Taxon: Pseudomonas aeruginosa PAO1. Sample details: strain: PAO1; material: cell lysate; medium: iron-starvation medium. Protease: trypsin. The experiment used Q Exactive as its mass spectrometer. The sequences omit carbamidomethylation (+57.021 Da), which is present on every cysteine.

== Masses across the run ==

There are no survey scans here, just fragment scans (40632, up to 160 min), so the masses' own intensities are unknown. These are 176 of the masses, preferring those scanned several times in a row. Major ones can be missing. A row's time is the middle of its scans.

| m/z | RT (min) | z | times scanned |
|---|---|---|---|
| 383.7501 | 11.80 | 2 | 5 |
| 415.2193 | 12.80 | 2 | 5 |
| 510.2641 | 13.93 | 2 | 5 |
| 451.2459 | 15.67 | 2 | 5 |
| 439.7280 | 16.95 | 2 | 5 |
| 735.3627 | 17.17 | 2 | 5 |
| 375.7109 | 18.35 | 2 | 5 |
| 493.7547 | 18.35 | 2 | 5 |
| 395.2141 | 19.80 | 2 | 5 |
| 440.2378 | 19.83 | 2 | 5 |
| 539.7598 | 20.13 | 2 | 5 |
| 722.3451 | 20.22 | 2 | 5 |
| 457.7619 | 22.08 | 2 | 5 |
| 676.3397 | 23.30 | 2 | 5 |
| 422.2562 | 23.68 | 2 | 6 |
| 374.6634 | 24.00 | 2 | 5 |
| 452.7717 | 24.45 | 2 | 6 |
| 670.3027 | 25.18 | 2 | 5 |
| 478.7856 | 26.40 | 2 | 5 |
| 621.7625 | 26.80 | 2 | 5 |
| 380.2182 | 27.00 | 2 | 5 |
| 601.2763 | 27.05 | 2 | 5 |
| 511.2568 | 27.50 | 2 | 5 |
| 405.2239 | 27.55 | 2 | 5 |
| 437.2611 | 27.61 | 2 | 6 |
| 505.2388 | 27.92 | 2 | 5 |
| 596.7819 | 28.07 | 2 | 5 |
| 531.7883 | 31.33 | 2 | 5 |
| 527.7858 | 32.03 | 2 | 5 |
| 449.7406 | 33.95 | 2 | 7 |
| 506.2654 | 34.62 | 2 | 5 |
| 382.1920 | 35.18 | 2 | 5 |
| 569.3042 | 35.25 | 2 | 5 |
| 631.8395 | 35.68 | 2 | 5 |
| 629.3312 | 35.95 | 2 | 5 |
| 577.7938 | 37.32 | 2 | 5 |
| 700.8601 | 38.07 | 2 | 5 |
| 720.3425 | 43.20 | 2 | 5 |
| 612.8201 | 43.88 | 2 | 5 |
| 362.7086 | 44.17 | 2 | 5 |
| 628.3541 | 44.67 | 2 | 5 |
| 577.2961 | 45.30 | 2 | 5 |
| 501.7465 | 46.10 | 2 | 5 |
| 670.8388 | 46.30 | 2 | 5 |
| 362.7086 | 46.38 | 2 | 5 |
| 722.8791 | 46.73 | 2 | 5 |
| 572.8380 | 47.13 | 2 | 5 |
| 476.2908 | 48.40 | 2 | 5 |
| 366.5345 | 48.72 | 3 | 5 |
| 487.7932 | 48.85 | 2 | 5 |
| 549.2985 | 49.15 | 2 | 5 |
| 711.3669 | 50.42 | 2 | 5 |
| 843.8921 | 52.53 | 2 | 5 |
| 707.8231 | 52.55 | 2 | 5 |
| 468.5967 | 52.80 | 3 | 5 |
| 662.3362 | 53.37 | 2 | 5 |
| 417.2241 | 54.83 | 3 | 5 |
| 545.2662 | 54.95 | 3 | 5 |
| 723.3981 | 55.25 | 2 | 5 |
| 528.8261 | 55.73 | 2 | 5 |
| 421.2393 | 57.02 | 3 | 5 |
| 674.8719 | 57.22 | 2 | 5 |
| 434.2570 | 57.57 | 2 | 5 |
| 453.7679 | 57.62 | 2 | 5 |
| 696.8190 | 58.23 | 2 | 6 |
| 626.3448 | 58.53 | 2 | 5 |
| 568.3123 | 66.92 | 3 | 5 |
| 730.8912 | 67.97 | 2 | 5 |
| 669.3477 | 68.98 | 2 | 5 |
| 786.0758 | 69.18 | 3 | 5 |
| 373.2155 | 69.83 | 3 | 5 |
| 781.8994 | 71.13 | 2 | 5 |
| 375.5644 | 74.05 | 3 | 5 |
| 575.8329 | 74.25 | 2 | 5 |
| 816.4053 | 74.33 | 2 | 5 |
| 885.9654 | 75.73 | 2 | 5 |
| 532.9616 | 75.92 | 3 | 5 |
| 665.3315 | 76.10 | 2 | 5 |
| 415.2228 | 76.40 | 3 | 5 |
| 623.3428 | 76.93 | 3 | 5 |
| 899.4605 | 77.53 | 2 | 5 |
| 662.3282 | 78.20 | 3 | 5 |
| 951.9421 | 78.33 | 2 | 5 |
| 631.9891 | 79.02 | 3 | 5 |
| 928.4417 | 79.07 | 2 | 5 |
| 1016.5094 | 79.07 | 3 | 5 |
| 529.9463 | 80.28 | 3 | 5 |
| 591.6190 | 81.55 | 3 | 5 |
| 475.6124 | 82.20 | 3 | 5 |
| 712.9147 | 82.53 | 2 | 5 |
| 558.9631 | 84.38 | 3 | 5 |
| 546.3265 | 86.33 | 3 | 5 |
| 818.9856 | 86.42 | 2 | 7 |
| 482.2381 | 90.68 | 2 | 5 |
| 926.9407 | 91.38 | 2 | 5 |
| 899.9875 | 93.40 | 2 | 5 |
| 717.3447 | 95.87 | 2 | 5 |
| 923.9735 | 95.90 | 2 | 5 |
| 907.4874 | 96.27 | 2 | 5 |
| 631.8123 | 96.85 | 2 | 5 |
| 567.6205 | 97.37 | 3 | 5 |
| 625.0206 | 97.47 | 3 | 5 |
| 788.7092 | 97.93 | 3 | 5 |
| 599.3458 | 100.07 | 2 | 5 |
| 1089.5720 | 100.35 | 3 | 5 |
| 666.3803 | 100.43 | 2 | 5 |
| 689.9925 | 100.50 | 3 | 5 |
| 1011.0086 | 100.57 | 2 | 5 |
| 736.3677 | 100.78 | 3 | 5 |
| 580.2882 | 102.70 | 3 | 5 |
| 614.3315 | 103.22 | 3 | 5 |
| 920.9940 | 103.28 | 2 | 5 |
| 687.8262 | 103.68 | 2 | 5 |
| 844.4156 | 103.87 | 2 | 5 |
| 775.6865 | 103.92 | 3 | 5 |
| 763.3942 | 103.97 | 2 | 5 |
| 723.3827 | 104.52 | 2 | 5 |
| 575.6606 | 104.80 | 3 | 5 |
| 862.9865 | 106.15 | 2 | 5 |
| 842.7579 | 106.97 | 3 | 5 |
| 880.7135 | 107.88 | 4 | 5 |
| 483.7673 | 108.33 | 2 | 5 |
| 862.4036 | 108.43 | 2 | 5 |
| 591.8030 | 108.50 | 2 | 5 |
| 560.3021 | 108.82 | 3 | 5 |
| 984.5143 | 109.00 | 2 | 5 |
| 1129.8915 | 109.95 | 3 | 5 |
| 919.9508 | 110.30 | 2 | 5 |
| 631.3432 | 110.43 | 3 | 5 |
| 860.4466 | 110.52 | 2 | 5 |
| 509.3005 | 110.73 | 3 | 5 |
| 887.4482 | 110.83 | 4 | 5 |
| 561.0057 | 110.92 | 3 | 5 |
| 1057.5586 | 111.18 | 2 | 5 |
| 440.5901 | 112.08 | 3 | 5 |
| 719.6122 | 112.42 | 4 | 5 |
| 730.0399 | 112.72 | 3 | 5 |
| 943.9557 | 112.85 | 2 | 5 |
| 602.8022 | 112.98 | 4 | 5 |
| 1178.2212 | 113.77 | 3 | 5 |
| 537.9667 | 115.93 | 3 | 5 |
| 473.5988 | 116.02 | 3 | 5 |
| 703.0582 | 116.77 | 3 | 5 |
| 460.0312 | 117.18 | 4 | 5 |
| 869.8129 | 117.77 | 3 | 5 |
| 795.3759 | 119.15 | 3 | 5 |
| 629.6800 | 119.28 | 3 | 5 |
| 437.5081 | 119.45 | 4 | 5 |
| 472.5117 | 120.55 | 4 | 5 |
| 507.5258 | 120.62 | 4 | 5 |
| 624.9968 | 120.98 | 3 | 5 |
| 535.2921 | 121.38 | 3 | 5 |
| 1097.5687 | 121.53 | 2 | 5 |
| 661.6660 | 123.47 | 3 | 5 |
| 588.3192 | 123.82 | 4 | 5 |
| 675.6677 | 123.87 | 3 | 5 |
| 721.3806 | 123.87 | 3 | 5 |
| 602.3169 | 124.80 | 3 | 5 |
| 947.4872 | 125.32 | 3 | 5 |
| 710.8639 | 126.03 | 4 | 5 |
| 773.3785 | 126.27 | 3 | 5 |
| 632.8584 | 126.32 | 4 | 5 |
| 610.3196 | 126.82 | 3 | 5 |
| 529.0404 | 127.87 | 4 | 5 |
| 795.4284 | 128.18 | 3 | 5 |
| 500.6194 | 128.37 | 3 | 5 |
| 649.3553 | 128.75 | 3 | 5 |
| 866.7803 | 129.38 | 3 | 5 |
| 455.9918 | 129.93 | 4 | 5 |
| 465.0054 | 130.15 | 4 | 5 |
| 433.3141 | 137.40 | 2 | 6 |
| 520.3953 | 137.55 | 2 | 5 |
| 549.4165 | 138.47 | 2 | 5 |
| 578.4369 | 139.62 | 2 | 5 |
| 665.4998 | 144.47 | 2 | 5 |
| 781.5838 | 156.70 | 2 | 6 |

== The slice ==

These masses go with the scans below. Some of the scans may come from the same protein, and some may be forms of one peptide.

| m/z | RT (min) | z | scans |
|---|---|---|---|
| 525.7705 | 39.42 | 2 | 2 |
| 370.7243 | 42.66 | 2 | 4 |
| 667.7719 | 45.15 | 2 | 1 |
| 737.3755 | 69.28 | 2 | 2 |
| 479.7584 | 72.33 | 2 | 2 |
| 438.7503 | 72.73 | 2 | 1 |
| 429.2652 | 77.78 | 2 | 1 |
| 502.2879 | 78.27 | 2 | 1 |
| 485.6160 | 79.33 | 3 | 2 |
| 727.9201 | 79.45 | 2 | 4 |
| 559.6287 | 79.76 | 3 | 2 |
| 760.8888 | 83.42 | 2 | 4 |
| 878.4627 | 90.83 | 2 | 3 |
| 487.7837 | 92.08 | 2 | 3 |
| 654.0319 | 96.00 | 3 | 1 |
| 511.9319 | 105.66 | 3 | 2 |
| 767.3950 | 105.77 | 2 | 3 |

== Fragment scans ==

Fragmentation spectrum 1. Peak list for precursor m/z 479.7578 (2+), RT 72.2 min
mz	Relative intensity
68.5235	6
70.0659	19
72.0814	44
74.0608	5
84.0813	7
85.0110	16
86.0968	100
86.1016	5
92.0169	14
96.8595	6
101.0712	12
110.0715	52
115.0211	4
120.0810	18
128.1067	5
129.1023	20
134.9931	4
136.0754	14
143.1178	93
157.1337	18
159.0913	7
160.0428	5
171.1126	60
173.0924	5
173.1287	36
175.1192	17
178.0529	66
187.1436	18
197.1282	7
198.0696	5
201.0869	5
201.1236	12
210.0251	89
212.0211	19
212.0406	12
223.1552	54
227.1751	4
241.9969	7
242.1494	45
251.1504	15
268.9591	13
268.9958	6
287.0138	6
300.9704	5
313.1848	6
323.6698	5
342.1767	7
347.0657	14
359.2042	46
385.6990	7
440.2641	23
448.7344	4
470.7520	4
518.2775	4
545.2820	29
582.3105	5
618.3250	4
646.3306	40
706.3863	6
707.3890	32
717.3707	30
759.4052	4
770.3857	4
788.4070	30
Peaks accounted for: 175.1192 -> y(1) | 359.2042 -> y(3) | 545.2820 -> y(4) | 646.3306 -> y(5) | 323.6698 -> y(5)(2+) | 717.3707 -> y(6) | 788.4070 -> y(7) | 171.1126 -> b(2) | 242.1494 -> b(3) | 313.1848 -> b(4) | 342.1767 -> y(3)-NH3 | 770.3857 -> y(7)-H2O | 385.6990 -> y(7)-H2O(2+) | 582.3105 -> b(6)-H2O | 143.1178 -> a(2) | 470.7520 -> parent-H2O(2+) | 173.0924 -> internal AT | 70.0659 -> immonium P | 74.0608 -> immonium T | 86.0968 -> immonium L/I | 159.0913 -> immonium W
Leading candidate: GLAATWPSR
How sure: 0.99
Competing matches: none close
From: Glycoside hydrolase family 19 catalytic domain-containing protein (CCBH4851_00188, A0A0N9ZXL0)

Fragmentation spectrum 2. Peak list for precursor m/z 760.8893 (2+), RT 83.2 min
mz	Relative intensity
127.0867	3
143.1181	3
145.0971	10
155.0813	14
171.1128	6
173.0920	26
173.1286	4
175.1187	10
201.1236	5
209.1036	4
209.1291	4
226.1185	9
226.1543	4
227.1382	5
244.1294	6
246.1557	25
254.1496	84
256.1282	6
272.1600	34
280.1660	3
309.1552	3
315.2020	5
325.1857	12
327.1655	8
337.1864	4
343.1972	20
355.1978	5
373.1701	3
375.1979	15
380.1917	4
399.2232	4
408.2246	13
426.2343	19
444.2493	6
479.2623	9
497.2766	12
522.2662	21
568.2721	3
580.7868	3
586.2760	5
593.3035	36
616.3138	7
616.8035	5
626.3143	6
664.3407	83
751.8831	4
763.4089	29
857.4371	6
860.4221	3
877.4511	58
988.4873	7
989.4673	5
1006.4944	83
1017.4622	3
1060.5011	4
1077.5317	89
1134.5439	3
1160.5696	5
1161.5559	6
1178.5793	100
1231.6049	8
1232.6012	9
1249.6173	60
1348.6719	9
Peaks accounted for: 175.1187 -> y(1) | 246.1557 -> y(2) | 375.1979 -> y(3) | 522.2662 -> y(4) | 593.3035 -> y(5) | 664.3407 -> y(6) | 763.4089 -> y(7) | 877.4511 -> y(8) | 1006.4944 -> y(9) | 1077.5317 -> y(10) | 1178.5793 -> y(11) | 1249.6173 -> y(12) | 1348.6719 -> y(13) | 173.0920 -> b(2) | 272.1600 -> b(3) | 343.1972 -> b(4) | 444.2493 -> b(5) | 857.4371 -> b(9) | 860.4221 -> y(8)-NH3 | 988.4873 -> y(9)-H2O | 989.4673 -> y(9)-NH3 | 1060.5011 -> y(10)-NH3 | 1160.5696 -> y(11)-H2O | 1161.5559 -> y(11)-NH3 | 580.7868 -> y(11)-H2O(2+) | 1231.6049 -> y(12)-H2O | 616.8035 -> y(12)-NH3(2+) | 155.0813 -> b(2)-H2O | 254.1496 -> b(3)-H2O | 325.1857 -> b(4)-H2O | 426.2343 -> b(5)-H2O | 497.2766 -> b(6)-H2O | 626.3143 -> b(7)-H2O | 145.0971 -> a(2) | 315.2020 -> a(4) | 751.8831 -> parent-H2O(2+) | 143.1181 -> internal VA-CO | 171.1128 -> internal VA | 173.1286 -> internal TV-CO | 201.1236 -> internal TV | 226.1185 -> internal ATA-H2O | 244.1294 -> internal ATA | 373.1701 -> internal ATAE | 1232.6012 -> y(12)-H2O iso1
Leading candidate: ATVATAENVAAFEAR
How sure: 0.99
Competing matches: none close
From: Large ribosomal subunit protein bL9 (rplI, Q9HUN2)

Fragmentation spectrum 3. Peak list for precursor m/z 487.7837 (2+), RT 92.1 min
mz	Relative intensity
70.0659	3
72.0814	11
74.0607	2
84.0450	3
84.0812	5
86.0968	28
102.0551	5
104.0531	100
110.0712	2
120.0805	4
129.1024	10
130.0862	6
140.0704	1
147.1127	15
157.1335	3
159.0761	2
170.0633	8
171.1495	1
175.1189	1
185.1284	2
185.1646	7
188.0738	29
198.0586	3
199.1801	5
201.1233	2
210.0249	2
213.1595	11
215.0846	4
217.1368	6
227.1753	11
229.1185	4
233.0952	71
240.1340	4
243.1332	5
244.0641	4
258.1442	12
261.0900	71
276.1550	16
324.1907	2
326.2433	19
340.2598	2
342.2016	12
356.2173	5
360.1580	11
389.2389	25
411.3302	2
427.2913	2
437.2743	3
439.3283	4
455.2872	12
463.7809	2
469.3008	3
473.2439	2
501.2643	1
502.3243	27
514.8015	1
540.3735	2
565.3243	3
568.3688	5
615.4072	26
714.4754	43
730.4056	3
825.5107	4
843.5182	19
Peaks accounted for: 147.1127 -> y(1) | 276.1550 -> y(2) | 389.2389 -> y(3) | 502.3243 -> y(4) | 615.4072 -> y(5) | 714.4754 -> y(6) | 843.5182 -> y(7) | 261.0900 -> b(2) | 360.1580 -> b(3) | 473.2439 -> b(4) | 129.1024 -> y(1)-H2O | 130.0862 -> y(1)-NH3 | 258.1442 -> y(2)-H2O | 825.5107 -> y(7)-H2O | 233.0952 -> a(2) | 185.1646 -> internal VI-CO | 199.1801 -> internal IL-CO | 201.1233 -> internal EV-CO | 213.1595 -> internal VI | 227.1753 -> internal IL | 229.1185 -> internal EV | 243.1332 -> internal LE | 324.1907 -> internal EVI-H2O | 326.2433 -> internal VIL | 340.2598 -> internal ILL | 342.2016 -> internal EVI | 356.2173 -> internal LLE | 439.3283 -> internal VILL | 455.2872 -> internal EVIL | 469.3008 -> internal ILLE | 72.0814 -> immonium V | 84.0450 -> immonium E-H2O | 84.0812 -> immonium K-NH3 | 86.0968 -> immonium L/I | 102.0551 -> immonium E | 104.0531 -> immonium M
Leading candidate: MEVILLEK
How sure: 0.99
Competing matches: none close
From: Large ribosomal subunit protein bL9 (rplI, Q9HUN2)

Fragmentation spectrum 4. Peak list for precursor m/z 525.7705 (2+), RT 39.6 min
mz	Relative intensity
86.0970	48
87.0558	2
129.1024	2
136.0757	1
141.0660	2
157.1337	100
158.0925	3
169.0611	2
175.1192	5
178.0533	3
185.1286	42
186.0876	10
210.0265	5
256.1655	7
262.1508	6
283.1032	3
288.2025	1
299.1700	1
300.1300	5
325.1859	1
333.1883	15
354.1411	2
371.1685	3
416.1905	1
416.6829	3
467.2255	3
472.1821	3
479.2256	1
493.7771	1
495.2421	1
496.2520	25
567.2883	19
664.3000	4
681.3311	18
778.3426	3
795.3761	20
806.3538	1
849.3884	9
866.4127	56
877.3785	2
Peaks accounted for: 175.1192 -> y(1) | 262.1508 -> y(2) | 333.1883 -> y(3) | 496.2520 -> y(4) | 567.2883 -> y(5) | 681.3311 -> y(6) | 795.3761 -> y(7) | 866.4127 -> y(8) | 185.1286 -> b(2) | 256.1655 -> b(3) | 158.0925 -> y(1)-NH3 | 479.2256 -> y(4)-NH3 | 664.3000 -> y(6)-NH3 | 778.3426 -> y(7)-NH3 | 849.3884 -> y(8)-NH3 | 467.2255 -> b(5)-NH3 | 157.1337 -> a(2) | 186.0876 -> internal AN | 299.1700 -> internal IAN | 300.1300 -> internal ANN | 371.1685 -> internal ANNA | 86.0970 -> immonium L/I | 87.0558 -> immonium N | 136.0757 -> immonium Y
Leading candidate: AIANNAYASR
How sure: 0.99
Competing matches: none close
From: Glycoside hydrolase family 19 catalytic domain-containing protein (CCBH4851_00188, A0A0N9ZXL0)

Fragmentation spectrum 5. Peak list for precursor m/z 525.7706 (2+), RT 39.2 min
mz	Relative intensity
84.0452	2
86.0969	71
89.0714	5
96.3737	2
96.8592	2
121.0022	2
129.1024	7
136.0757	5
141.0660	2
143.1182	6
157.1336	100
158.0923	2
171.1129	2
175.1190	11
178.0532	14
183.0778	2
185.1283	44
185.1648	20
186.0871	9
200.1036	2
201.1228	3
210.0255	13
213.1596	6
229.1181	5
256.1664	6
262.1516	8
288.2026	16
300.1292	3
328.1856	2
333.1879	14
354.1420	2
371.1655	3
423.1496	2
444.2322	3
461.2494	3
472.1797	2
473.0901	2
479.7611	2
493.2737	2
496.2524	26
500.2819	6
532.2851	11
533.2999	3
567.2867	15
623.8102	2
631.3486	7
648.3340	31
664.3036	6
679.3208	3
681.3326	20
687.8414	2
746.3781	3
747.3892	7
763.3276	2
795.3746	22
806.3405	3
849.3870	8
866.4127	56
The same precursor as scan 4 and at about the same time. Shared peaks include that scan's y(1), y(2), y(3), y(4), y(5), y(6), y(7) and y(8).
Peaks accounted for: 175.1190 -> y(1) | 262.1516 -> y(2) | 333.1879 -> y(3) | 496.2524 -> y(4) | 567.2867 -> y(5) | 681.3326 -> y(6) | 795.3746 -> y(7) | 866.4127 -> y(8) | 185.1283 -> b(2) | 256.1664 -> b(3) | 158.0923 -> y(1)-NH3 | 664.3036 -> y(6)-NH3 | 849.3870 -> y(8)-NH3 | 157.1336 -> a(2) | 186.0871 -> internal AN | 300.1292 -> internal ANN | 371.1655 -> internal ANNA | 86.0969 -> immonium L/I | 136.0757 -> immonium Y
Leading candidate: AIANNAYASR
How sure: 0.99
Competing matches: none close
From: Glycoside hydrolase family 19 catalytic domain-containing protein (CCBH4851_00188, A0A0N9ZXL0)

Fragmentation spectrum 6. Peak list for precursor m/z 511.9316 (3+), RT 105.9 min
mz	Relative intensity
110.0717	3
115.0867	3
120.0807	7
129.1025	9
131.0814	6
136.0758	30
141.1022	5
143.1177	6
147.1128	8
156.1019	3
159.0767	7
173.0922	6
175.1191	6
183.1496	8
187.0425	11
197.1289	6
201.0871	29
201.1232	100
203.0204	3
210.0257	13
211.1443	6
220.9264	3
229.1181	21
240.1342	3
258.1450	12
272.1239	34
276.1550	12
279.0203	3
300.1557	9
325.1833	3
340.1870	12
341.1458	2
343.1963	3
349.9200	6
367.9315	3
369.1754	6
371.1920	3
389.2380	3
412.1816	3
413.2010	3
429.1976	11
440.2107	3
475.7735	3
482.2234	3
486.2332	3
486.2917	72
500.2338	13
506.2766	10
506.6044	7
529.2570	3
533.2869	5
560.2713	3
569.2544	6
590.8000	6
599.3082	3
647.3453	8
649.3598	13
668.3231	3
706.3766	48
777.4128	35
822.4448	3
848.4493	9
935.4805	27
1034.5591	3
Peaks accounted for: 147.1128 -> y(1) | 276.1550 -> y(2) | 389.2380 -> y(3) | 486.2917 -> y(4) | 649.3598 -> y(5) | 325.1833 -> y(5)(2+) | 706.3766 -> y(6) | 777.4128 -> y(7) | 848.4493 -> y(8) | 935.4805 -> y(9) | 1034.5591 -> y(10) | 229.1181 -> b(2) | 300.1557 -> b(3) | 429.1976 -> b(4) | 500.2338 -> b(5) | 599.3082 -> b(6) | 129.1025 -> y(1)-H2O | 258.1450 -> y(2)-H2O | 482.2234 -> b(5)-H2O | 668.3231 -> b(7)-H2O | 201.1232 -> a(2) | 131.0814 -> internal SA-CO | 159.0767 -> internal SA | 173.0922 -> internal AE-CO | 183.1496 -> internal PL-CO | 201.0871 -> internal AE | 211.1443 -> internal PL | 272.1239 -> internal AEA | 340.1870 -> internal PLE | 371.1920 -> internal AEAV | 136.0758 -> immonium Y
Leading candidate: DIAEAVSAAGYPLEK
How sure: 0.99
Competing matches: none close
From: Large ribosomal subunit protein bL9 (rplI, Q9HUN2)

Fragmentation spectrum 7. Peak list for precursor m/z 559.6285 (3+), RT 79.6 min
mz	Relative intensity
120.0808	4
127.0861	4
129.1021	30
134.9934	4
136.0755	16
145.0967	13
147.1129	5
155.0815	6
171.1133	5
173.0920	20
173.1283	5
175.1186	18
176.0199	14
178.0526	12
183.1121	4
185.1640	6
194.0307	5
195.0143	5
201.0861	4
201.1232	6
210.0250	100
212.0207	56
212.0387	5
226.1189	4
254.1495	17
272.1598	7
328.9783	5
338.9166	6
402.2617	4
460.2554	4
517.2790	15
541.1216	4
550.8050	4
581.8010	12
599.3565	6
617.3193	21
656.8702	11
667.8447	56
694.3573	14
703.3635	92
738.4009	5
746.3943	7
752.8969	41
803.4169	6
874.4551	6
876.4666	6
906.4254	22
Relative to scan 2, this peptide measures about 156.10 Da heavier. The peaks in common include that scan's b(2), b(3) and y(1).
Peaks accounted for: 175.1186 -> y(1) | 460.2554 -> y(8)(2+) | 517.2790 -> y(9)(2+) | 581.8010 -> y(10)(2+) | 617.3193 -> y(11)(2+) | 667.8447 -> y(12)(2+) | 703.3635 -> y(13)(2+) | 752.8969 -> y(14)(2+) | 803.4169 -> y(15)(2+) | 173.0920 -> b(2) | 272.1598 -> b(3) | 694.3573 -> y(13)-H2O(2+) | 155.0815 -> b(2)-H2O | 254.1495 -> b(3)-H2O | 145.0967 -> a(2) | 171.1133 -> internal VA | 173.1283 -> internal TV-CO | 183.1121 -> internal TV-H2O | 201.0861 -> internal AE | 201.1232 -> internal TV | 120.0808 -> immonium F
Leading candidate: ATVATAENVAAFEARR
How sure: 0.99
Competing matches: none close
From: Large ribosomal subunit protein bL9 (rplI, Q9HUN2)

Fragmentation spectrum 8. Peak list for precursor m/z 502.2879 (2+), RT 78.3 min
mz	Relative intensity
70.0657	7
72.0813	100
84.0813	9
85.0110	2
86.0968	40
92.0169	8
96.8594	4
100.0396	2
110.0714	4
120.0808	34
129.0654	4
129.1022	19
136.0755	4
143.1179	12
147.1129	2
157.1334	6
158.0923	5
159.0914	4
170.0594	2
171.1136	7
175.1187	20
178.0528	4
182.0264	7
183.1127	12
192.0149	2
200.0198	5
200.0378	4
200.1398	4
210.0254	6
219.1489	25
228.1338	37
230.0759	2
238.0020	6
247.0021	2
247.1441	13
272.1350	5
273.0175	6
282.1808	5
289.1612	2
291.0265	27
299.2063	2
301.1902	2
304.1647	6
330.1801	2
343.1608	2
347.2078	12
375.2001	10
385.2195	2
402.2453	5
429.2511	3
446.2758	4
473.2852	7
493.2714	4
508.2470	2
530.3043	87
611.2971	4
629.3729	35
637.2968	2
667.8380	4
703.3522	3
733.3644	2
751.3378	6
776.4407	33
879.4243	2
Peaks accounted for: 175.1187 -> y(1) | 289.1612 -> y(2) | 402.2453 -> y(3) | 473.2852 -> y(4) | 530.3043 -> y(5) | 629.3729 -> y(6) | 776.4407 -> y(7) | 129.0654 -> b(2) | 228.1338 -> b(3) | 375.2001 -> b(4) | 158.0923 -> y(1)-NH3 | 272.1350 -> y(2)-NH3 | 385.2195 -> y(3)-NH3 | 200.1398 -> a(3) | 347.2078 -> a(4) | 219.1489 -> internal VF-CO | 247.1441 -> internal VF | 304.1647 -> internal GVF | 72.0813 -> immonium V | 86.0968 -> immonium L/I | 120.0808 -> immonium F
Leading candidate: AGVFVGALNR
How sure: 0.99
Competing matches: none close
From: Glycoside hydrolase family 19 catalytic domain-containing protein (CCBH4851_00188, A0A0N9ZXL0)

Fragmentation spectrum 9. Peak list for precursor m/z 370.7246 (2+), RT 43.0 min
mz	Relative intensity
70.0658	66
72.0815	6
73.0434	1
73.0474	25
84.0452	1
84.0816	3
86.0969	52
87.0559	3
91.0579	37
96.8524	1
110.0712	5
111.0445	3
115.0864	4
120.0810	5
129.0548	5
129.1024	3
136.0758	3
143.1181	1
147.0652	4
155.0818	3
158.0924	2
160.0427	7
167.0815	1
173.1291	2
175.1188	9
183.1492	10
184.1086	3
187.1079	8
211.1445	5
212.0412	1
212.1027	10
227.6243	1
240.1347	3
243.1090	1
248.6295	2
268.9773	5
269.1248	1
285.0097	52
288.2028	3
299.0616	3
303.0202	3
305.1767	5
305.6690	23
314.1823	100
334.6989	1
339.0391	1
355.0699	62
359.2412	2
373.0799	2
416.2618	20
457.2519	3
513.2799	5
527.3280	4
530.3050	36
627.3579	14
Peaks accounted for: 175.1188 -> y(1) | 288.2028 -> y(2) | 359.2412 -> y(3) | 416.2618 -> y(4) | 530.3050 -> y(5) | 627.3579 -> y(6) | 314.1823 -> y(6)(2+) | 211.1445 -> b(2) | 158.0924 -> y(1)-NH3 | 513.2799 -> y(5)-NH3 | 305.6690 -> y(6)-NH3(2+) | 183.1492 -> a(2) | 184.1086 -> internal PN-CO | 212.1027 -> internal PN | 243.1090 -> internal NGA | 269.1248 -> internal PNG | 70.0658 -> immonium P | 86.0969 -> immonium L/I | 87.0559 -> immonium N
Leading candidate: LPNGALR
How sure: 0.99
Competing matches: none close
From: Large ribosomal subunit protein bL9 (rplI, Q9HUN2)

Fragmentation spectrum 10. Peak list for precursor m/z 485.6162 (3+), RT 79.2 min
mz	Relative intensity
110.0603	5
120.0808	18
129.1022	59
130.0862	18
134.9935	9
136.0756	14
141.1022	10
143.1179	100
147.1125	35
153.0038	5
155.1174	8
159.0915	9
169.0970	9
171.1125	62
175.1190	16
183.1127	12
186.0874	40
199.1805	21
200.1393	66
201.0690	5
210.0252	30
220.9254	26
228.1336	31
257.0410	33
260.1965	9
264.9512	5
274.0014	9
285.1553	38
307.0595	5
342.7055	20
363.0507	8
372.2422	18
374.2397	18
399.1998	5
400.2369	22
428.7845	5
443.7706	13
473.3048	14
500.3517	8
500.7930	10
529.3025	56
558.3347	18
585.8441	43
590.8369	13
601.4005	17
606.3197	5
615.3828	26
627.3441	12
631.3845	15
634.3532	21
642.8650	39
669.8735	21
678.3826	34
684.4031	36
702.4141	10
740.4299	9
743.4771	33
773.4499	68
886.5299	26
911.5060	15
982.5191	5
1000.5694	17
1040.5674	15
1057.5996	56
Peaks accounted for: 147.1125 -> y(1) | 260.1965 -> y(2) | 374.2397 -> y(3) | 473.3048 -> y(4) | 601.4005 -> y(5) | 773.4499 -> y(7) | 886.5299 -> y(8) | 443.7706 -> y(8)(2+) | 1000.5694 -> y(9) | 500.7930 -> y(9)(2+) | 1057.5996 -> y(10) | 529.3025 -> y(10)(2+) | 585.8441 -> y(11)(2+) | 642.8650 -> y(12)(2+) | 678.3826 -> y(13)(2+) | 171.1125 -> b(2) | 285.1553 -> b(3) | 129.1022 -> y(1)-H2O | 130.0862 -> y(1)-NH3 | 1040.5674 -> y(10)-NH3 | 634.3532 -> y(12)-NH3(2+) | 669.8735 -> y(13)-NH3(2+) | 143.1179 -> a(2) | 186.0874 -> internal AN | 200.1393 -> internal NL-CO | 228.1336 -> internal NL | 399.1998 -> internal NLGN
Leading candidate: VANLGNLGDKVNIK
How sure: 0.99
Competing matches: none close
From: Large ribosomal subunit protein bL9 (rplI, Q9HUN2)

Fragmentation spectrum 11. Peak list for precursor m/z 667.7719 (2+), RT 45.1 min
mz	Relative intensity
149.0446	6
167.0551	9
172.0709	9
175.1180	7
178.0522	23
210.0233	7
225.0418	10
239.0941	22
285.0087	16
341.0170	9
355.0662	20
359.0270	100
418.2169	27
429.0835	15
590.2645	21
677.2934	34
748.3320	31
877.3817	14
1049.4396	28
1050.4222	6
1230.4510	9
Peaks accounted for: 175.1180 -> y(1) | 418.2169 -> y(3) | 590.2645 -> y(5) | 677.2934 -> y(6) | 748.3320 -> y(7) | 877.3817 -> y(8) | 172.0709 -> b(2)
Leading candidate: NGNGDEASGDGWR
How sure: 0.99
Competing matches: none close
From: Glycoside hydrolase family 19 catalytic domain-containing protein (CCBH4851_00188, A0A0N9ZXL0)

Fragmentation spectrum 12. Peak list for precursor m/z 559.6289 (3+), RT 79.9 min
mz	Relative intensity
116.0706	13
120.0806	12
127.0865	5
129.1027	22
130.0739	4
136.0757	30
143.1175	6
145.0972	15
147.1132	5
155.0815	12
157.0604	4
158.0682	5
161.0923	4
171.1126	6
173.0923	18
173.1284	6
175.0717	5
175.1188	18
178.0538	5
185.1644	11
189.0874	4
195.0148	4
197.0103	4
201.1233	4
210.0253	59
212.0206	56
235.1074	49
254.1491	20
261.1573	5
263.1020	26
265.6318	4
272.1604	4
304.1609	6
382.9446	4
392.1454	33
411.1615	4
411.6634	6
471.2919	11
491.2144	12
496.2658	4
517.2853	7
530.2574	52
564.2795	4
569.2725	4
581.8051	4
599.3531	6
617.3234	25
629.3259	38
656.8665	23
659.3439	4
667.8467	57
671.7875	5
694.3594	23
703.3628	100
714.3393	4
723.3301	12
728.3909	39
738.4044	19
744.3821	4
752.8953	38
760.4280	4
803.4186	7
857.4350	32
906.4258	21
Same precursor as scan 7 and at about the same time. Recurring here: scan 7's y(1), y(9)(2+), y(10)(2+), y(11)(2+), y(12)(2+), y(13)(2+), y(14)(2+) and y(15)(2+).
Peaks accounted for: 175.1188 -> y(1) | 517.2853 -> y(9)(2+) | 581.8051 -> y(10)(2+) | 617.3234 -> y(11)(2+) | 667.8467 -> y(12)(2+) | 703.3628 -> y(13)(2+) | 752.8953 -> y(14)(2+) | 803.4186 -> y(15)(2+) | 173.0923 -> b(2) | 272.1604 -> b(3) | 857.4350 -> b(9) | 694.3594 -> y(13)-H2O(2+) | 744.3821 -> y(14)-NH3(2+) | 155.0815 -> b(2)-H2O | 254.1491 -> b(3)-H2O | 145.0972 -> a(2) | 120.0806 -> immonium F
Leading candidate: ATVATAENVAAFEARR
How sure: 0.99
Competing matches: none close
From: Large ribosomal subunit protein bL9 (rplI, Q9HUN2)

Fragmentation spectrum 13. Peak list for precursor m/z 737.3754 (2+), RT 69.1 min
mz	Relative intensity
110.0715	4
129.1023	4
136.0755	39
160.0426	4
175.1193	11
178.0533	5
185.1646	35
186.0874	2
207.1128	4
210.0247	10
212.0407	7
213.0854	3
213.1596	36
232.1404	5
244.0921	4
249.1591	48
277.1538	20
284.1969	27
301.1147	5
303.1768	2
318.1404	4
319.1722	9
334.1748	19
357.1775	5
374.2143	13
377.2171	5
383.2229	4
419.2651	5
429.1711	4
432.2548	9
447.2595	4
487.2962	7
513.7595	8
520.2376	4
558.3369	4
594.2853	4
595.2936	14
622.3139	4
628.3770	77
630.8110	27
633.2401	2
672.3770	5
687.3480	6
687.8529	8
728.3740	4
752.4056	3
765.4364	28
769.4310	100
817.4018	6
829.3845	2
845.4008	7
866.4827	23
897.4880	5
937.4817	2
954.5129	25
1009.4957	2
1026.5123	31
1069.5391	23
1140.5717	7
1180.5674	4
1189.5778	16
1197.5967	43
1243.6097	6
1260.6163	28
Peaks accounted for: 175.1193 -> y(1) | 303.1768 -> y(2) | 374.2143 -> y(3) | 487.2962 -> y(4) | 558.3369 -> y(5) | 672.3770 -> y(6) | 769.4310 -> y(7) | 897.4880 -> y(8) | 954.5129 -> y(9) | 1069.5391 -> y(10) | 1140.5717 -> y(11) | 1197.5967 -> y(12) | 277.1538 -> b(2) | 334.1748 -> b(3) | 520.2376 -> b(5) | 752.4056 -> y(7)-NH3 | 937.4817 -> y(9)-NH3 | 1180.5674 -> y(12)-NH3 | 249.1591 -> a(2) | 728.3740 -> parent-H2O(2+) | 186.0874 -> internal GQ | 244.0921 -> internal GAD | 301.1147 -> internal DGQ | 357.1775 -> internal LGAD | 136.0755 -> immonium Y
Leading candidate: YLGADGQPNALAQR
How sure: 0.99
Competing matches: none close
From: Glycoside hydrolase family 19 catalytic domain-containing protein (CCBH4851_00188, A0A0N9ZXL0)
Apparently also in the isolation window: VIAYCTHPVLSGR, charge 2, m/z 736.89; its peaks: 213.1596 -> b(2) | 232.1404 -> y(2) | 284.1969 -> b(3) | 319.1722 -> y(3) | 432.2548 -> y(4) | 447.2595 -> b(4) | 628.3770 -> y(6) | 765.4364 -> y(7) | 845.4008 -> b(7) | 866.4827 -> y(8) | 1026.5123 -> y(9) | 1189.5778 -> y(10) | 1260.6163 -> y(11)

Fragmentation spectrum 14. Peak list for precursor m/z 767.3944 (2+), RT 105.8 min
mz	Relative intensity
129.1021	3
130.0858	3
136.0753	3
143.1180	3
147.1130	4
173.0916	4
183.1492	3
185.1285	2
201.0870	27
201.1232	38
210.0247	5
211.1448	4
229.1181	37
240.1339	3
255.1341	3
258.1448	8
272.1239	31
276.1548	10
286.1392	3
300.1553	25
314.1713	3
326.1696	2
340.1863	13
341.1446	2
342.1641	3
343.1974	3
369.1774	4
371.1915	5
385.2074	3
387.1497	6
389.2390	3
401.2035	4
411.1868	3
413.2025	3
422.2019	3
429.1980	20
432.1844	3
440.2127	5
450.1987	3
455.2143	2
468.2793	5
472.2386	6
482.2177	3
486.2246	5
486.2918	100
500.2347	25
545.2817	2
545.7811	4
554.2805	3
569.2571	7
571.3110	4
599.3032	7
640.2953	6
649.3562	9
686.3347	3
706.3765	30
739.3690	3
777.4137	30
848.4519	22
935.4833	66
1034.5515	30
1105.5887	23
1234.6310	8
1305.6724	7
The same neutral mass as scan 6, at another charge and at about the same time. Recurring here: that scan's y(3), y(4), y(5), y(6), y(7), y(8), y(9) and y(10).
Peaks accounted for: 147.1130 -> y(1) | 276.1548 -> y(2) | 389.2390 -> y(3) | 486.2918 -> y(4) | 649.3562 -> y(5) | 706.3765 -> y(6) | 777.4137 -> y(7) | 848.4519 -> y(8) | 935.4833 -> y(9) | 1034.5515 -> y(10) | 1105.5887 -> y(11) | 1234.6310 -> y(12) | 1305.6724 -> y(13) | 229.1181 -> b(2) | 300.1553 -> b(3) | 429.1980 -> b(4) | 500.2347 -> b(5) | 599.3032 -> b(6) | 686.3347 -> b(7) | 129.1021 -> y(1)-H2O | 130.0858 -> y(1)-NH3 | 258.1448 -> y(2)-H2O | 468.2793 -> y(4)-H2O | 411.1868 -> b(4)-H2O | 739.3690 -> b(8)-H2O | 201.1232 -> a(2) | 401.2035 -> a(4) | 472.2386 -> a(5) | 571.3110 -> a(6) | 173.0916 -> internal AE-CO | 183.1492 -> internal PL-CO | 185.1285 -> internal IA | 201.0870 -> internal AE | 211.1448 -> internal PL | 272.1239 -> internal AEA | 314.1713 -> internal IAE | 340.1863 -> internal PLE | 371.1915 -> internal AEAV | 385.2074 -> internal IAEA | 136.0753 -> immonium Y
Leading candidate: DIAEAVSAAGYPLEK
How sure: 0.99
Competing matches: none close
From: Large ribosomal subunit protein bL9 (rplI, Q9HUN2)

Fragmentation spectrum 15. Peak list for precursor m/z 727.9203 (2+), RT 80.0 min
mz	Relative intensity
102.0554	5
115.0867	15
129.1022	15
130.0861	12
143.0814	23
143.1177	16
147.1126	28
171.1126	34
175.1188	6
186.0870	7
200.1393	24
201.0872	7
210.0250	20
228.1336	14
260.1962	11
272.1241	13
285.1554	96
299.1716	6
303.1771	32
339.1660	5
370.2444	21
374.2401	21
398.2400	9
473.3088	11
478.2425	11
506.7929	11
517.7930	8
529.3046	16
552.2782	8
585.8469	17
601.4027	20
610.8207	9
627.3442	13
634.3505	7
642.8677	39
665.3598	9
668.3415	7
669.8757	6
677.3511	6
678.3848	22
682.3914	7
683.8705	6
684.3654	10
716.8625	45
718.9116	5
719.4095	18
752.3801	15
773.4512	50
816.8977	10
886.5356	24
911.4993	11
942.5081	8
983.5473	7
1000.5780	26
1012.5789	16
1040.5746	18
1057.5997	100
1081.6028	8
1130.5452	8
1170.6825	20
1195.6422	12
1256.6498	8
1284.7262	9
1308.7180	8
Same neutral mass as scan 10, in a different charge state. Recurring here: scan 10's y(7), y(8), y(9), y(10), y(10)(2+), y(11)(2+), y(12)(2+) and y(13)(2+).
Peaks accounted for: 147.1126 -> y(1) | 260.1962 -> y(2) | 374.2401 -> y(3) | 473.3088 -> y(4) | 601.4027 -> y(5) | 773.4512 -> y(7) | 886.5356 -> y(8) | 1000.5780 -> y(9) | 1057.5997 -> y(10) | 529.3046 -> y(10)(2+) | 1170.6825 -> y(11) | 585.8469 -> y(11)(2+) | 1284.7262 -> y(12) | 642.8677 -> y(12)(2+) | 678.3848 -> y(13)(2+) | 171.1126 -> b(2) | 285.1554 -> b(3) | 398.2400 -> b(4) | 682.3914 -> b(7) | 1081.6028 -> b(11) | 1195.6422 -> b(12) | 1308.7180 -> b(13) | 129.1022 -> y(1)-H2O | 130.0861 -> y(1)-NH3 | 983.5473 -> y(9)-NH3 | 1040.5746 -> y(10)-NH3 | 634.3505 -> y(12)-NH3(2+) | 669.8757 -> y(13)-NH3(2+) | 552.2782 -> b(6)-NH3 | 665.3598 -> b(7)-NH3 | 143.1177 -> a(2) | 370.2444 -> a(4) | 718.9116 -> parent-H2O(2+) | 719.4095 -> parent-NH3(2+) | 186.0870 -> internal AN | 200.1393 -> internal NL-CO | 228.1336 -> internal NL | 299.1716 -> internal ANL
Leading candidate: VANLGNLGDKVNIK
How sure: 0.99
Competing matches: none close
From: Large ribosomal subunit protein bL9 (rplI, Q9HUN2)

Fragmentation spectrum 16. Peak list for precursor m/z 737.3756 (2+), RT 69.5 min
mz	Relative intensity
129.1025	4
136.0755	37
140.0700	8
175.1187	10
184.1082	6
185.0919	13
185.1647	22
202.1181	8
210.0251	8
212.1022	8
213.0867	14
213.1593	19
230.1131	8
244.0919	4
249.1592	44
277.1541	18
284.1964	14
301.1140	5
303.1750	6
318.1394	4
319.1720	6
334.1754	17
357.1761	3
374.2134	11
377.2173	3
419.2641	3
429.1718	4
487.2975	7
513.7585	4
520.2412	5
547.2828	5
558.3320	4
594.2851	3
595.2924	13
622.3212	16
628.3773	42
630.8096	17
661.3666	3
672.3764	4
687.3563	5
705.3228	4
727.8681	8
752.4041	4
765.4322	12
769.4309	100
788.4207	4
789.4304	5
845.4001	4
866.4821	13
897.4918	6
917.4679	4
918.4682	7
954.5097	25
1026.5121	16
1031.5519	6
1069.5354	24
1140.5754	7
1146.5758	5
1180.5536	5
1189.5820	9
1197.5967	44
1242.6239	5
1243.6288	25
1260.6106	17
Same precursor as scan 13 and at about the same time. Recurring here: scan 13's y(5), y(6), y(7), y(8), y(9), y(10), y(11) and y(12).
Peaks accounted for: 175.1187 -> y(1) | 303.1750 -> y(2) | 374.2134 -> y(3) | 487.2975 -> y(4) | 558.3320 -> y(5) | 672.3764 -> y(6) | 769.4309 -> y(7) | 897.4918 -> y(8) | 954.5097 -> y(9) | 1069.5354 -> y(10) | 1140.5754 -> y(11) | 1197.5967 -> y(12) | 277.1541 -> b(2) | 334.1754 -> b(3) | 520.2412 -> b(5) | 705.3228 -> b(7) | 752.4041 -> y(7)-NH3 | 249.1592 -> a(2) | 184.1082 -> internal PN-CO | 212.1022 -> internal PN | 244.0919 -> internal GAD | 301.1140 -> internal DGQ | 357.1761 -> internal LGAD | 136.0755 -> immonium Y
Leading candidate: YLGADGQPNALAQR
How sure: 0.99
Competing matches: none close
From: Glycoside hydrolase family 19 catalytic domain-containing protein (CCBH4851_00188, A0A0N9ZXL0)
Apparently also in the isolation window: QTPDLEQLNASQK, charge 2, m/z 736.37; its peaks: 230.1131 -> b(2) | 547.2828 -> y(5) | 788.4207 -> y(7) | 917.4679 -> y(8) | 1242.6239 -> y(11)

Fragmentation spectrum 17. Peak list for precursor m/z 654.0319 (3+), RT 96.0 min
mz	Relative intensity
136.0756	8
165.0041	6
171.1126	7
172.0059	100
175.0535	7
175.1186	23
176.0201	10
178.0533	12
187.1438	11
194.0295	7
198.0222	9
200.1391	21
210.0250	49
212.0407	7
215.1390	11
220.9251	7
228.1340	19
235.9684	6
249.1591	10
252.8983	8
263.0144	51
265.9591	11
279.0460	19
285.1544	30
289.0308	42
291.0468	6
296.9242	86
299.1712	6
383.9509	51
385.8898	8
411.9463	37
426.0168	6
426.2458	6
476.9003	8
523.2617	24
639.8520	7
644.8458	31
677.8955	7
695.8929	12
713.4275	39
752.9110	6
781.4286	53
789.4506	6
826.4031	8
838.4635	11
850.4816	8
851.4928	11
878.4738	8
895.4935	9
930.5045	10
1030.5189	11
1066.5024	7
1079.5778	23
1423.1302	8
Peaks accounted for: 175.1186 -> y(1) | 523.2617 -> y(5) | 878.4738 -> y(8) | 695.8929 -> y(13)(2+) | 752.9110 -> y(14)(2+) | 781.4286 -> y(15)(2+) | 930.5045 -> y(18)(2+) | 171.1126 -> b(2) | 285.1544 -> b(3) | 136.0756 -> immonium Y
Leading candidate: VANLGNLGDKVNIKGGYAR at M+1
How sure: 0.99
Competing matches: none close
From: Large ribosomal subunit protein bL9 (rplI, Q9HUN2)

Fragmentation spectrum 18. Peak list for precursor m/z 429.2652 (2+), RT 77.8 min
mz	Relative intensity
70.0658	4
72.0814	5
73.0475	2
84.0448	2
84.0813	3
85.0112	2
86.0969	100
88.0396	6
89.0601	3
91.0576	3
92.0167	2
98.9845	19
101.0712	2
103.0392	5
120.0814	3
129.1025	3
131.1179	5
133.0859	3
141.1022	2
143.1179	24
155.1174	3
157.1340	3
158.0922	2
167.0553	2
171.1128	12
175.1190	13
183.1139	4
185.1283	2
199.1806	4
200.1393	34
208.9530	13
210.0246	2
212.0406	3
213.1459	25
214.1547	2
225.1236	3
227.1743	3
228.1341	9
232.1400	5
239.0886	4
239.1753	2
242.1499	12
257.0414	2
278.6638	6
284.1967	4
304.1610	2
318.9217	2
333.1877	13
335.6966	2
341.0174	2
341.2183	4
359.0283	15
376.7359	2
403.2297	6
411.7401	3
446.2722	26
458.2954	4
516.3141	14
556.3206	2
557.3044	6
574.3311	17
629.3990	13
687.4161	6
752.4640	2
Peaks accounted for: 175.1190 -> y(1) | 232.1400 -> y(2) | 333.1877 -> y(3) | 446.2722 -> y(4) | 574.3311 -> y(5) | 687.4161 -> y(6) | 171.1128 -> b(2) | 284.1967 -> b(3) | 158.0922 -> y(1)-NH3 | 556.3206 -> y(5)-H2O | 557.3044 -> y(5)-NH3 | 278.6638 -> y(5)-H2O(2+) | 335.6966 -> y(6)-NH3(2+) | 143.1179 -> a(2) | 199.1806 -> internal LL-CO | 214.1547 -> internal LQ-CO | 227.1743 -> internal LL | 242.1499 -> internal LQ | 84.0448 -> immonium Q-NH3 | 86.0969 -> immonium L/I | 101.0712 -> immonium Q
Leading candidate: GLLQITGR
How sure: 0.99
Competing matches: none close
From: Glycoside hydrolase family 19 catalytic domain-containing protein (CCBH4851_00188, A0A0N9ZXL0)

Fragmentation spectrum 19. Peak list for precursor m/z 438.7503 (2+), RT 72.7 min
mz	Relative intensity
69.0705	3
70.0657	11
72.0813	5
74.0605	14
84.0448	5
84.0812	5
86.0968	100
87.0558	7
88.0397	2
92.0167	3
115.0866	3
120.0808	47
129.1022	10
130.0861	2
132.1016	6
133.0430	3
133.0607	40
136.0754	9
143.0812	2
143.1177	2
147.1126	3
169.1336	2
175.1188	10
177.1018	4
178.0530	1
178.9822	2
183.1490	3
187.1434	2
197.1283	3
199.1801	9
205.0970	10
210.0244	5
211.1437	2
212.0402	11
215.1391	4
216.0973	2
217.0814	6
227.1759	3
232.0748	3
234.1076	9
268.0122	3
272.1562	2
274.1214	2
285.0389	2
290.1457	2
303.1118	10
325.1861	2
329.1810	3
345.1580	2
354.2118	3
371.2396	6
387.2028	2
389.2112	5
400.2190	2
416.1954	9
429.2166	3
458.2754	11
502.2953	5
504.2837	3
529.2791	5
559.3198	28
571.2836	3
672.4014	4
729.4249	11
Peaks accounted for: 175.1188 -> y(1) | 371.2396 -> y(3) | 458.2754 -> y(4) | 559.3198 -> y(5) | 672.4014 -> y(6) | 729.4249 -> y(7) | 205.0970 -> b(2) | 354.2118 -> y(3)-NH3 | 177.1018 -> a(2) | 169.1336 -> internal PV-CO | 187.1434 -> internal IT-CO | 197.1283 -> internal PV | 215.1391 -> internal IT | 70.0657 -> immonium P | 72.0813 -> immonium V | 74.0605 -> immonium T | 86.0968 -> immonium L/I | 120.0808 -> immonium F
Leading candidate: FGITSPVR
How sure: 0.99
Competing matches: none close
From: Glycoside hydrolase family 19 catalytic domain-containing protein (CCBH4851_00188, A0A0N9ZXL0)

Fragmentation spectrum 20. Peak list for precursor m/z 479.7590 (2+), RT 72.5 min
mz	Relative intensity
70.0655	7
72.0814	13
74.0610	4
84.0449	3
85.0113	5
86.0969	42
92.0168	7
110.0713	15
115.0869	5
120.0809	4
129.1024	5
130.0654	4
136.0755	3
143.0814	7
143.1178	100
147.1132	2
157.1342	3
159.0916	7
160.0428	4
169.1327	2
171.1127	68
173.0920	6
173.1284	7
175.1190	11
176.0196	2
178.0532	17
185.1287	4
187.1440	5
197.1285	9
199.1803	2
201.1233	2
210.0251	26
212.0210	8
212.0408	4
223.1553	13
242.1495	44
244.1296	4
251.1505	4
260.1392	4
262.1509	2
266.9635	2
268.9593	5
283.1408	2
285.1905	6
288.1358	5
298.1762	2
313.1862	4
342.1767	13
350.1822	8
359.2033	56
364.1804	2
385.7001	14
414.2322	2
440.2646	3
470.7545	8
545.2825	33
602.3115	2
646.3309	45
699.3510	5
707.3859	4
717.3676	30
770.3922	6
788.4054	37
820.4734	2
Same precursor as scan 1 and at about the same time. Recurring here: that scan's b(3), b(4), y(1), y(3), y(4), y(5), y(6) and y(7).
Peaks accounted for: 175.1190 -> y(1) | 262.1509 -> y(2) | 359.2033 -> y(3) | 545.2825 -> y(4) | 646.3309 -> y(5) | 717.3676 -> y(6) | 788.4054 -> y(7) | 171.1127 -> b(2) | 242.1495 -> b(3) | 313.1862 -> b(4) | 414.2322 -> b(5) | 342.1767 -> y(3)-NH3 | 699.3510 -> y(6)-H2O | 350.1822 -> y(6)-H2O(2+) | 770.3922 -> y(7)-H2O | 385.7001 -> y(7)-H2O(2+) | 143.1178 -> a(2) | 285.1905 -> a(4) | 470.7545 -> parent-H2O(2+) | 115.0869 -> internal AA-CO | 143.0814 -> internal AA | 157.1342 -> internal LA-CO | 173.0920 -> internal AT | 185.1287 -> internal LA | 244.1296 -> internal AAT | 260.1392 -> internal TW-CO | 288.1358 -> internal TW | 70.0655 -> immonium P | 74.0610 -> immonium T | 86.0969 -> immonium L/I | 159.0916 -> immonium W
Leading candidate: GLAATWPSR
How sure: 0.99
Competing matches: none close
From: Glycoside hydrolase family 19 catalytic domain-containing protein (CCBH4851_00188, A0A0N9ZXL0)

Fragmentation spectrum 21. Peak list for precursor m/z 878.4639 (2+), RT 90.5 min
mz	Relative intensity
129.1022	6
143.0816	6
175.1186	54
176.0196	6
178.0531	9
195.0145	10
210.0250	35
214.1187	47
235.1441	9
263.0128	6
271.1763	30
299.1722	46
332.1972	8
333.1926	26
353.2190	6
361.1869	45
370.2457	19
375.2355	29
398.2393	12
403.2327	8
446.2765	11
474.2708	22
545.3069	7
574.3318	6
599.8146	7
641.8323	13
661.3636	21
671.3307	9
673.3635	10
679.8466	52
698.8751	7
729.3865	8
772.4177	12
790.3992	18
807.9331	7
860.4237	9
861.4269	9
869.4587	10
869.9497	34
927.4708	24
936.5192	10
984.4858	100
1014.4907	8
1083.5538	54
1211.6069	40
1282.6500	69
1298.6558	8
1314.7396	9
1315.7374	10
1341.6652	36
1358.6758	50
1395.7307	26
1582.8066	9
Peaks accounted for: 175.1186 -> y(1) | 574.3318 -> y(5) | 661.3636 -> y(6) | 790.3992 -> y(7) | 927.4708 -> y(8) | 984.4858 -> y(9) | 1083.5538 -> y(10) | 1211.6069 -> y(11) | 1282.6500 -> y(12) | 641.8323 -> y(12)(2+) | 1395.7307 -> y(13) | 143.0816 -> b(2) | 214.1187 -> b(3) | 361.1869 -> b(4) | 474.2708 -> b(5) | 545.3069 -> b(6) | 673.3635 -> b(7) | 333.1926 -> a(4) | 446.2765 -> a(5) | 869.4587 -> parent-H2O(2+) | 869.9497 -> parent-NH3(2+) | 299.1722 -> internal AQV | 332.1972 -> internal AFL | 403.2327 -> internal AAFL
Leading candidate: AAAFLAQVGHESGQLTR
How sure: 0.99
Competing matches: none close
From: a variant or close relative of Glycoside hydrolase family 19 catalytic domain-containing protein (CCBH4851_00188, A0A0N9ZXL0)

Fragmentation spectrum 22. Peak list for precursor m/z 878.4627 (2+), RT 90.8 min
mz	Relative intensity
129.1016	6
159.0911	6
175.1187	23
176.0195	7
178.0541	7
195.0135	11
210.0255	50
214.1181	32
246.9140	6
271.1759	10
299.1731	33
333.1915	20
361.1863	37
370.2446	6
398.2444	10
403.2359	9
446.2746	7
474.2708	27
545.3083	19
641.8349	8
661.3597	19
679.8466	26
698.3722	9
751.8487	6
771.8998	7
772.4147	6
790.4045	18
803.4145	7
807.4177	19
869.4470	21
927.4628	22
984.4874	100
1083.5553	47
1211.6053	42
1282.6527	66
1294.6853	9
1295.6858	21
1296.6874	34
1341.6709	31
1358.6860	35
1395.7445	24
Same precursor as scan 21 and at about the same time. Recurring here: that scan's y(7), y(8), y(9), y(10), y(11), y(12), y(12)(2+) and y(13).
Peaks accounted for: 175.1187 -> y(1) | 661.3597 -> y(6) | 790.4045 -> y(7) | 927.4628 -> y(8) | 984.4874 -> y(9) | 1083.5553 -> y(10) | 1211.6053 -> y(11) | 1282.6527 -> y(12) | 641.8349 -> y(12)(2+) | 1395.7445 -> y(13) | 698.3722 -> y(13)(2+) | 771.8998 -> y(14)(2+) | 807.4177 -> y(15)(2+) | 214.1181 -> b(3) | 361.1863 -> b(4) | 474.2708 -> b(5) | 545.3083 -> b(6) | 333.1915 -> a(4) | 446.2746 -> a(5) | 869.4470 -> parent-H2O(2+) | 299.1731 -> internal AQV | 403.2359 -> internal AAFL
Leading candidate: AAAFLAQVGHESGQLTR
How sure: 0.99
Competing matches: none close
From: a variant or close relative of Glycoside hydrolase family 19 catalytic domain-containing protein (CCBH4851_00188, A0A0N9ZXL0)

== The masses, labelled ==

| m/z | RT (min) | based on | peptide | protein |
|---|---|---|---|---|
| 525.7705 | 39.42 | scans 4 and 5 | AIANNAYASR | Glycoside hydrolase family 19 catalytic domain-containing protein (A0A0N9ZXL0) |
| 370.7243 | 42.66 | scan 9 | LPNGALR | rplI |
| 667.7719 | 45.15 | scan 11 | NGNGDEASGDGWR | Glycoside hydrolase family 19 catalytic domain-containing protein (A0A0N9ZXL0) |
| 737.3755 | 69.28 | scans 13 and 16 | YLGADGQPNALAQR | Glycoside hydrolase family 19 catalytic domain-containing protein (A0A0N9ZXL0) |
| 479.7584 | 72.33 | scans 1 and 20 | GLAATWPSR | Glycoside hydrolase family 19 catalytic domain-containing protein (A0A0N9ZXL0) |
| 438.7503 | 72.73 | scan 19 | FGITSPVR | Glycoside hydrolase family 19 catalytic domain-containing protein (A0A0N9ZXL0) |
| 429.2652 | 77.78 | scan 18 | GLLQITGR | Glycoside hydrolase family 19 catalytic domain-containing protein (A0A0N9ZXL0) |
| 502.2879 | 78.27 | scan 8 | AGVFVGALNR | Glycoside hydrolase family 19 catalytic domain-containing protein (A0A0N9ZXL0) |
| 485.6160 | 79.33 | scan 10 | VANLGNLGDKVNIK | rplI |
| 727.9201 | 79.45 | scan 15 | VANLGNLGDKVNIK | rplI |
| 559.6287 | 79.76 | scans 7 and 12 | ATVATAENVAAFEARR | rplI |
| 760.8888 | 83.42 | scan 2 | ATVATAENVAAFEAR | rplI |
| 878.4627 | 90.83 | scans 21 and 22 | AAAFLAQVGHESGQLTR | a variant or close relative of Glycoside hydrolase family 19 catalytic domain-containing protein (A0A0N9ZXL0) |
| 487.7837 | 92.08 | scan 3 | MEVILLEK | rplI |
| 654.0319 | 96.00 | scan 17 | VANLGNLGDKVNIKGGYAR at M+1 | rplI |
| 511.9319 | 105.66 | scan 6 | DIAEAVSAAGYPLEK | rplI |
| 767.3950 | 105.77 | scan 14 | DIAEAVSAAGYPLEK | rplI |

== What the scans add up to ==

- Scans 1, 4, 5, 8, 11, 13, 16, 18, 19, 20, 21 and 22: 8 peptides of Glycoside hydrolase family 19 catalytic domain-containing protein (CCBH4851_00188, A0A0N9ZXL0) or of its close relatives.
- Scans 2, 3, 6, 7, 9, 10, 12, 14, 15 and 17: 7 peptides of Large ribosomal subunit protein bL9 (rplI, Q9HUN2). These scans cover residues 1-27, 36-51, 97-111 and 116-122 of its 148 residues.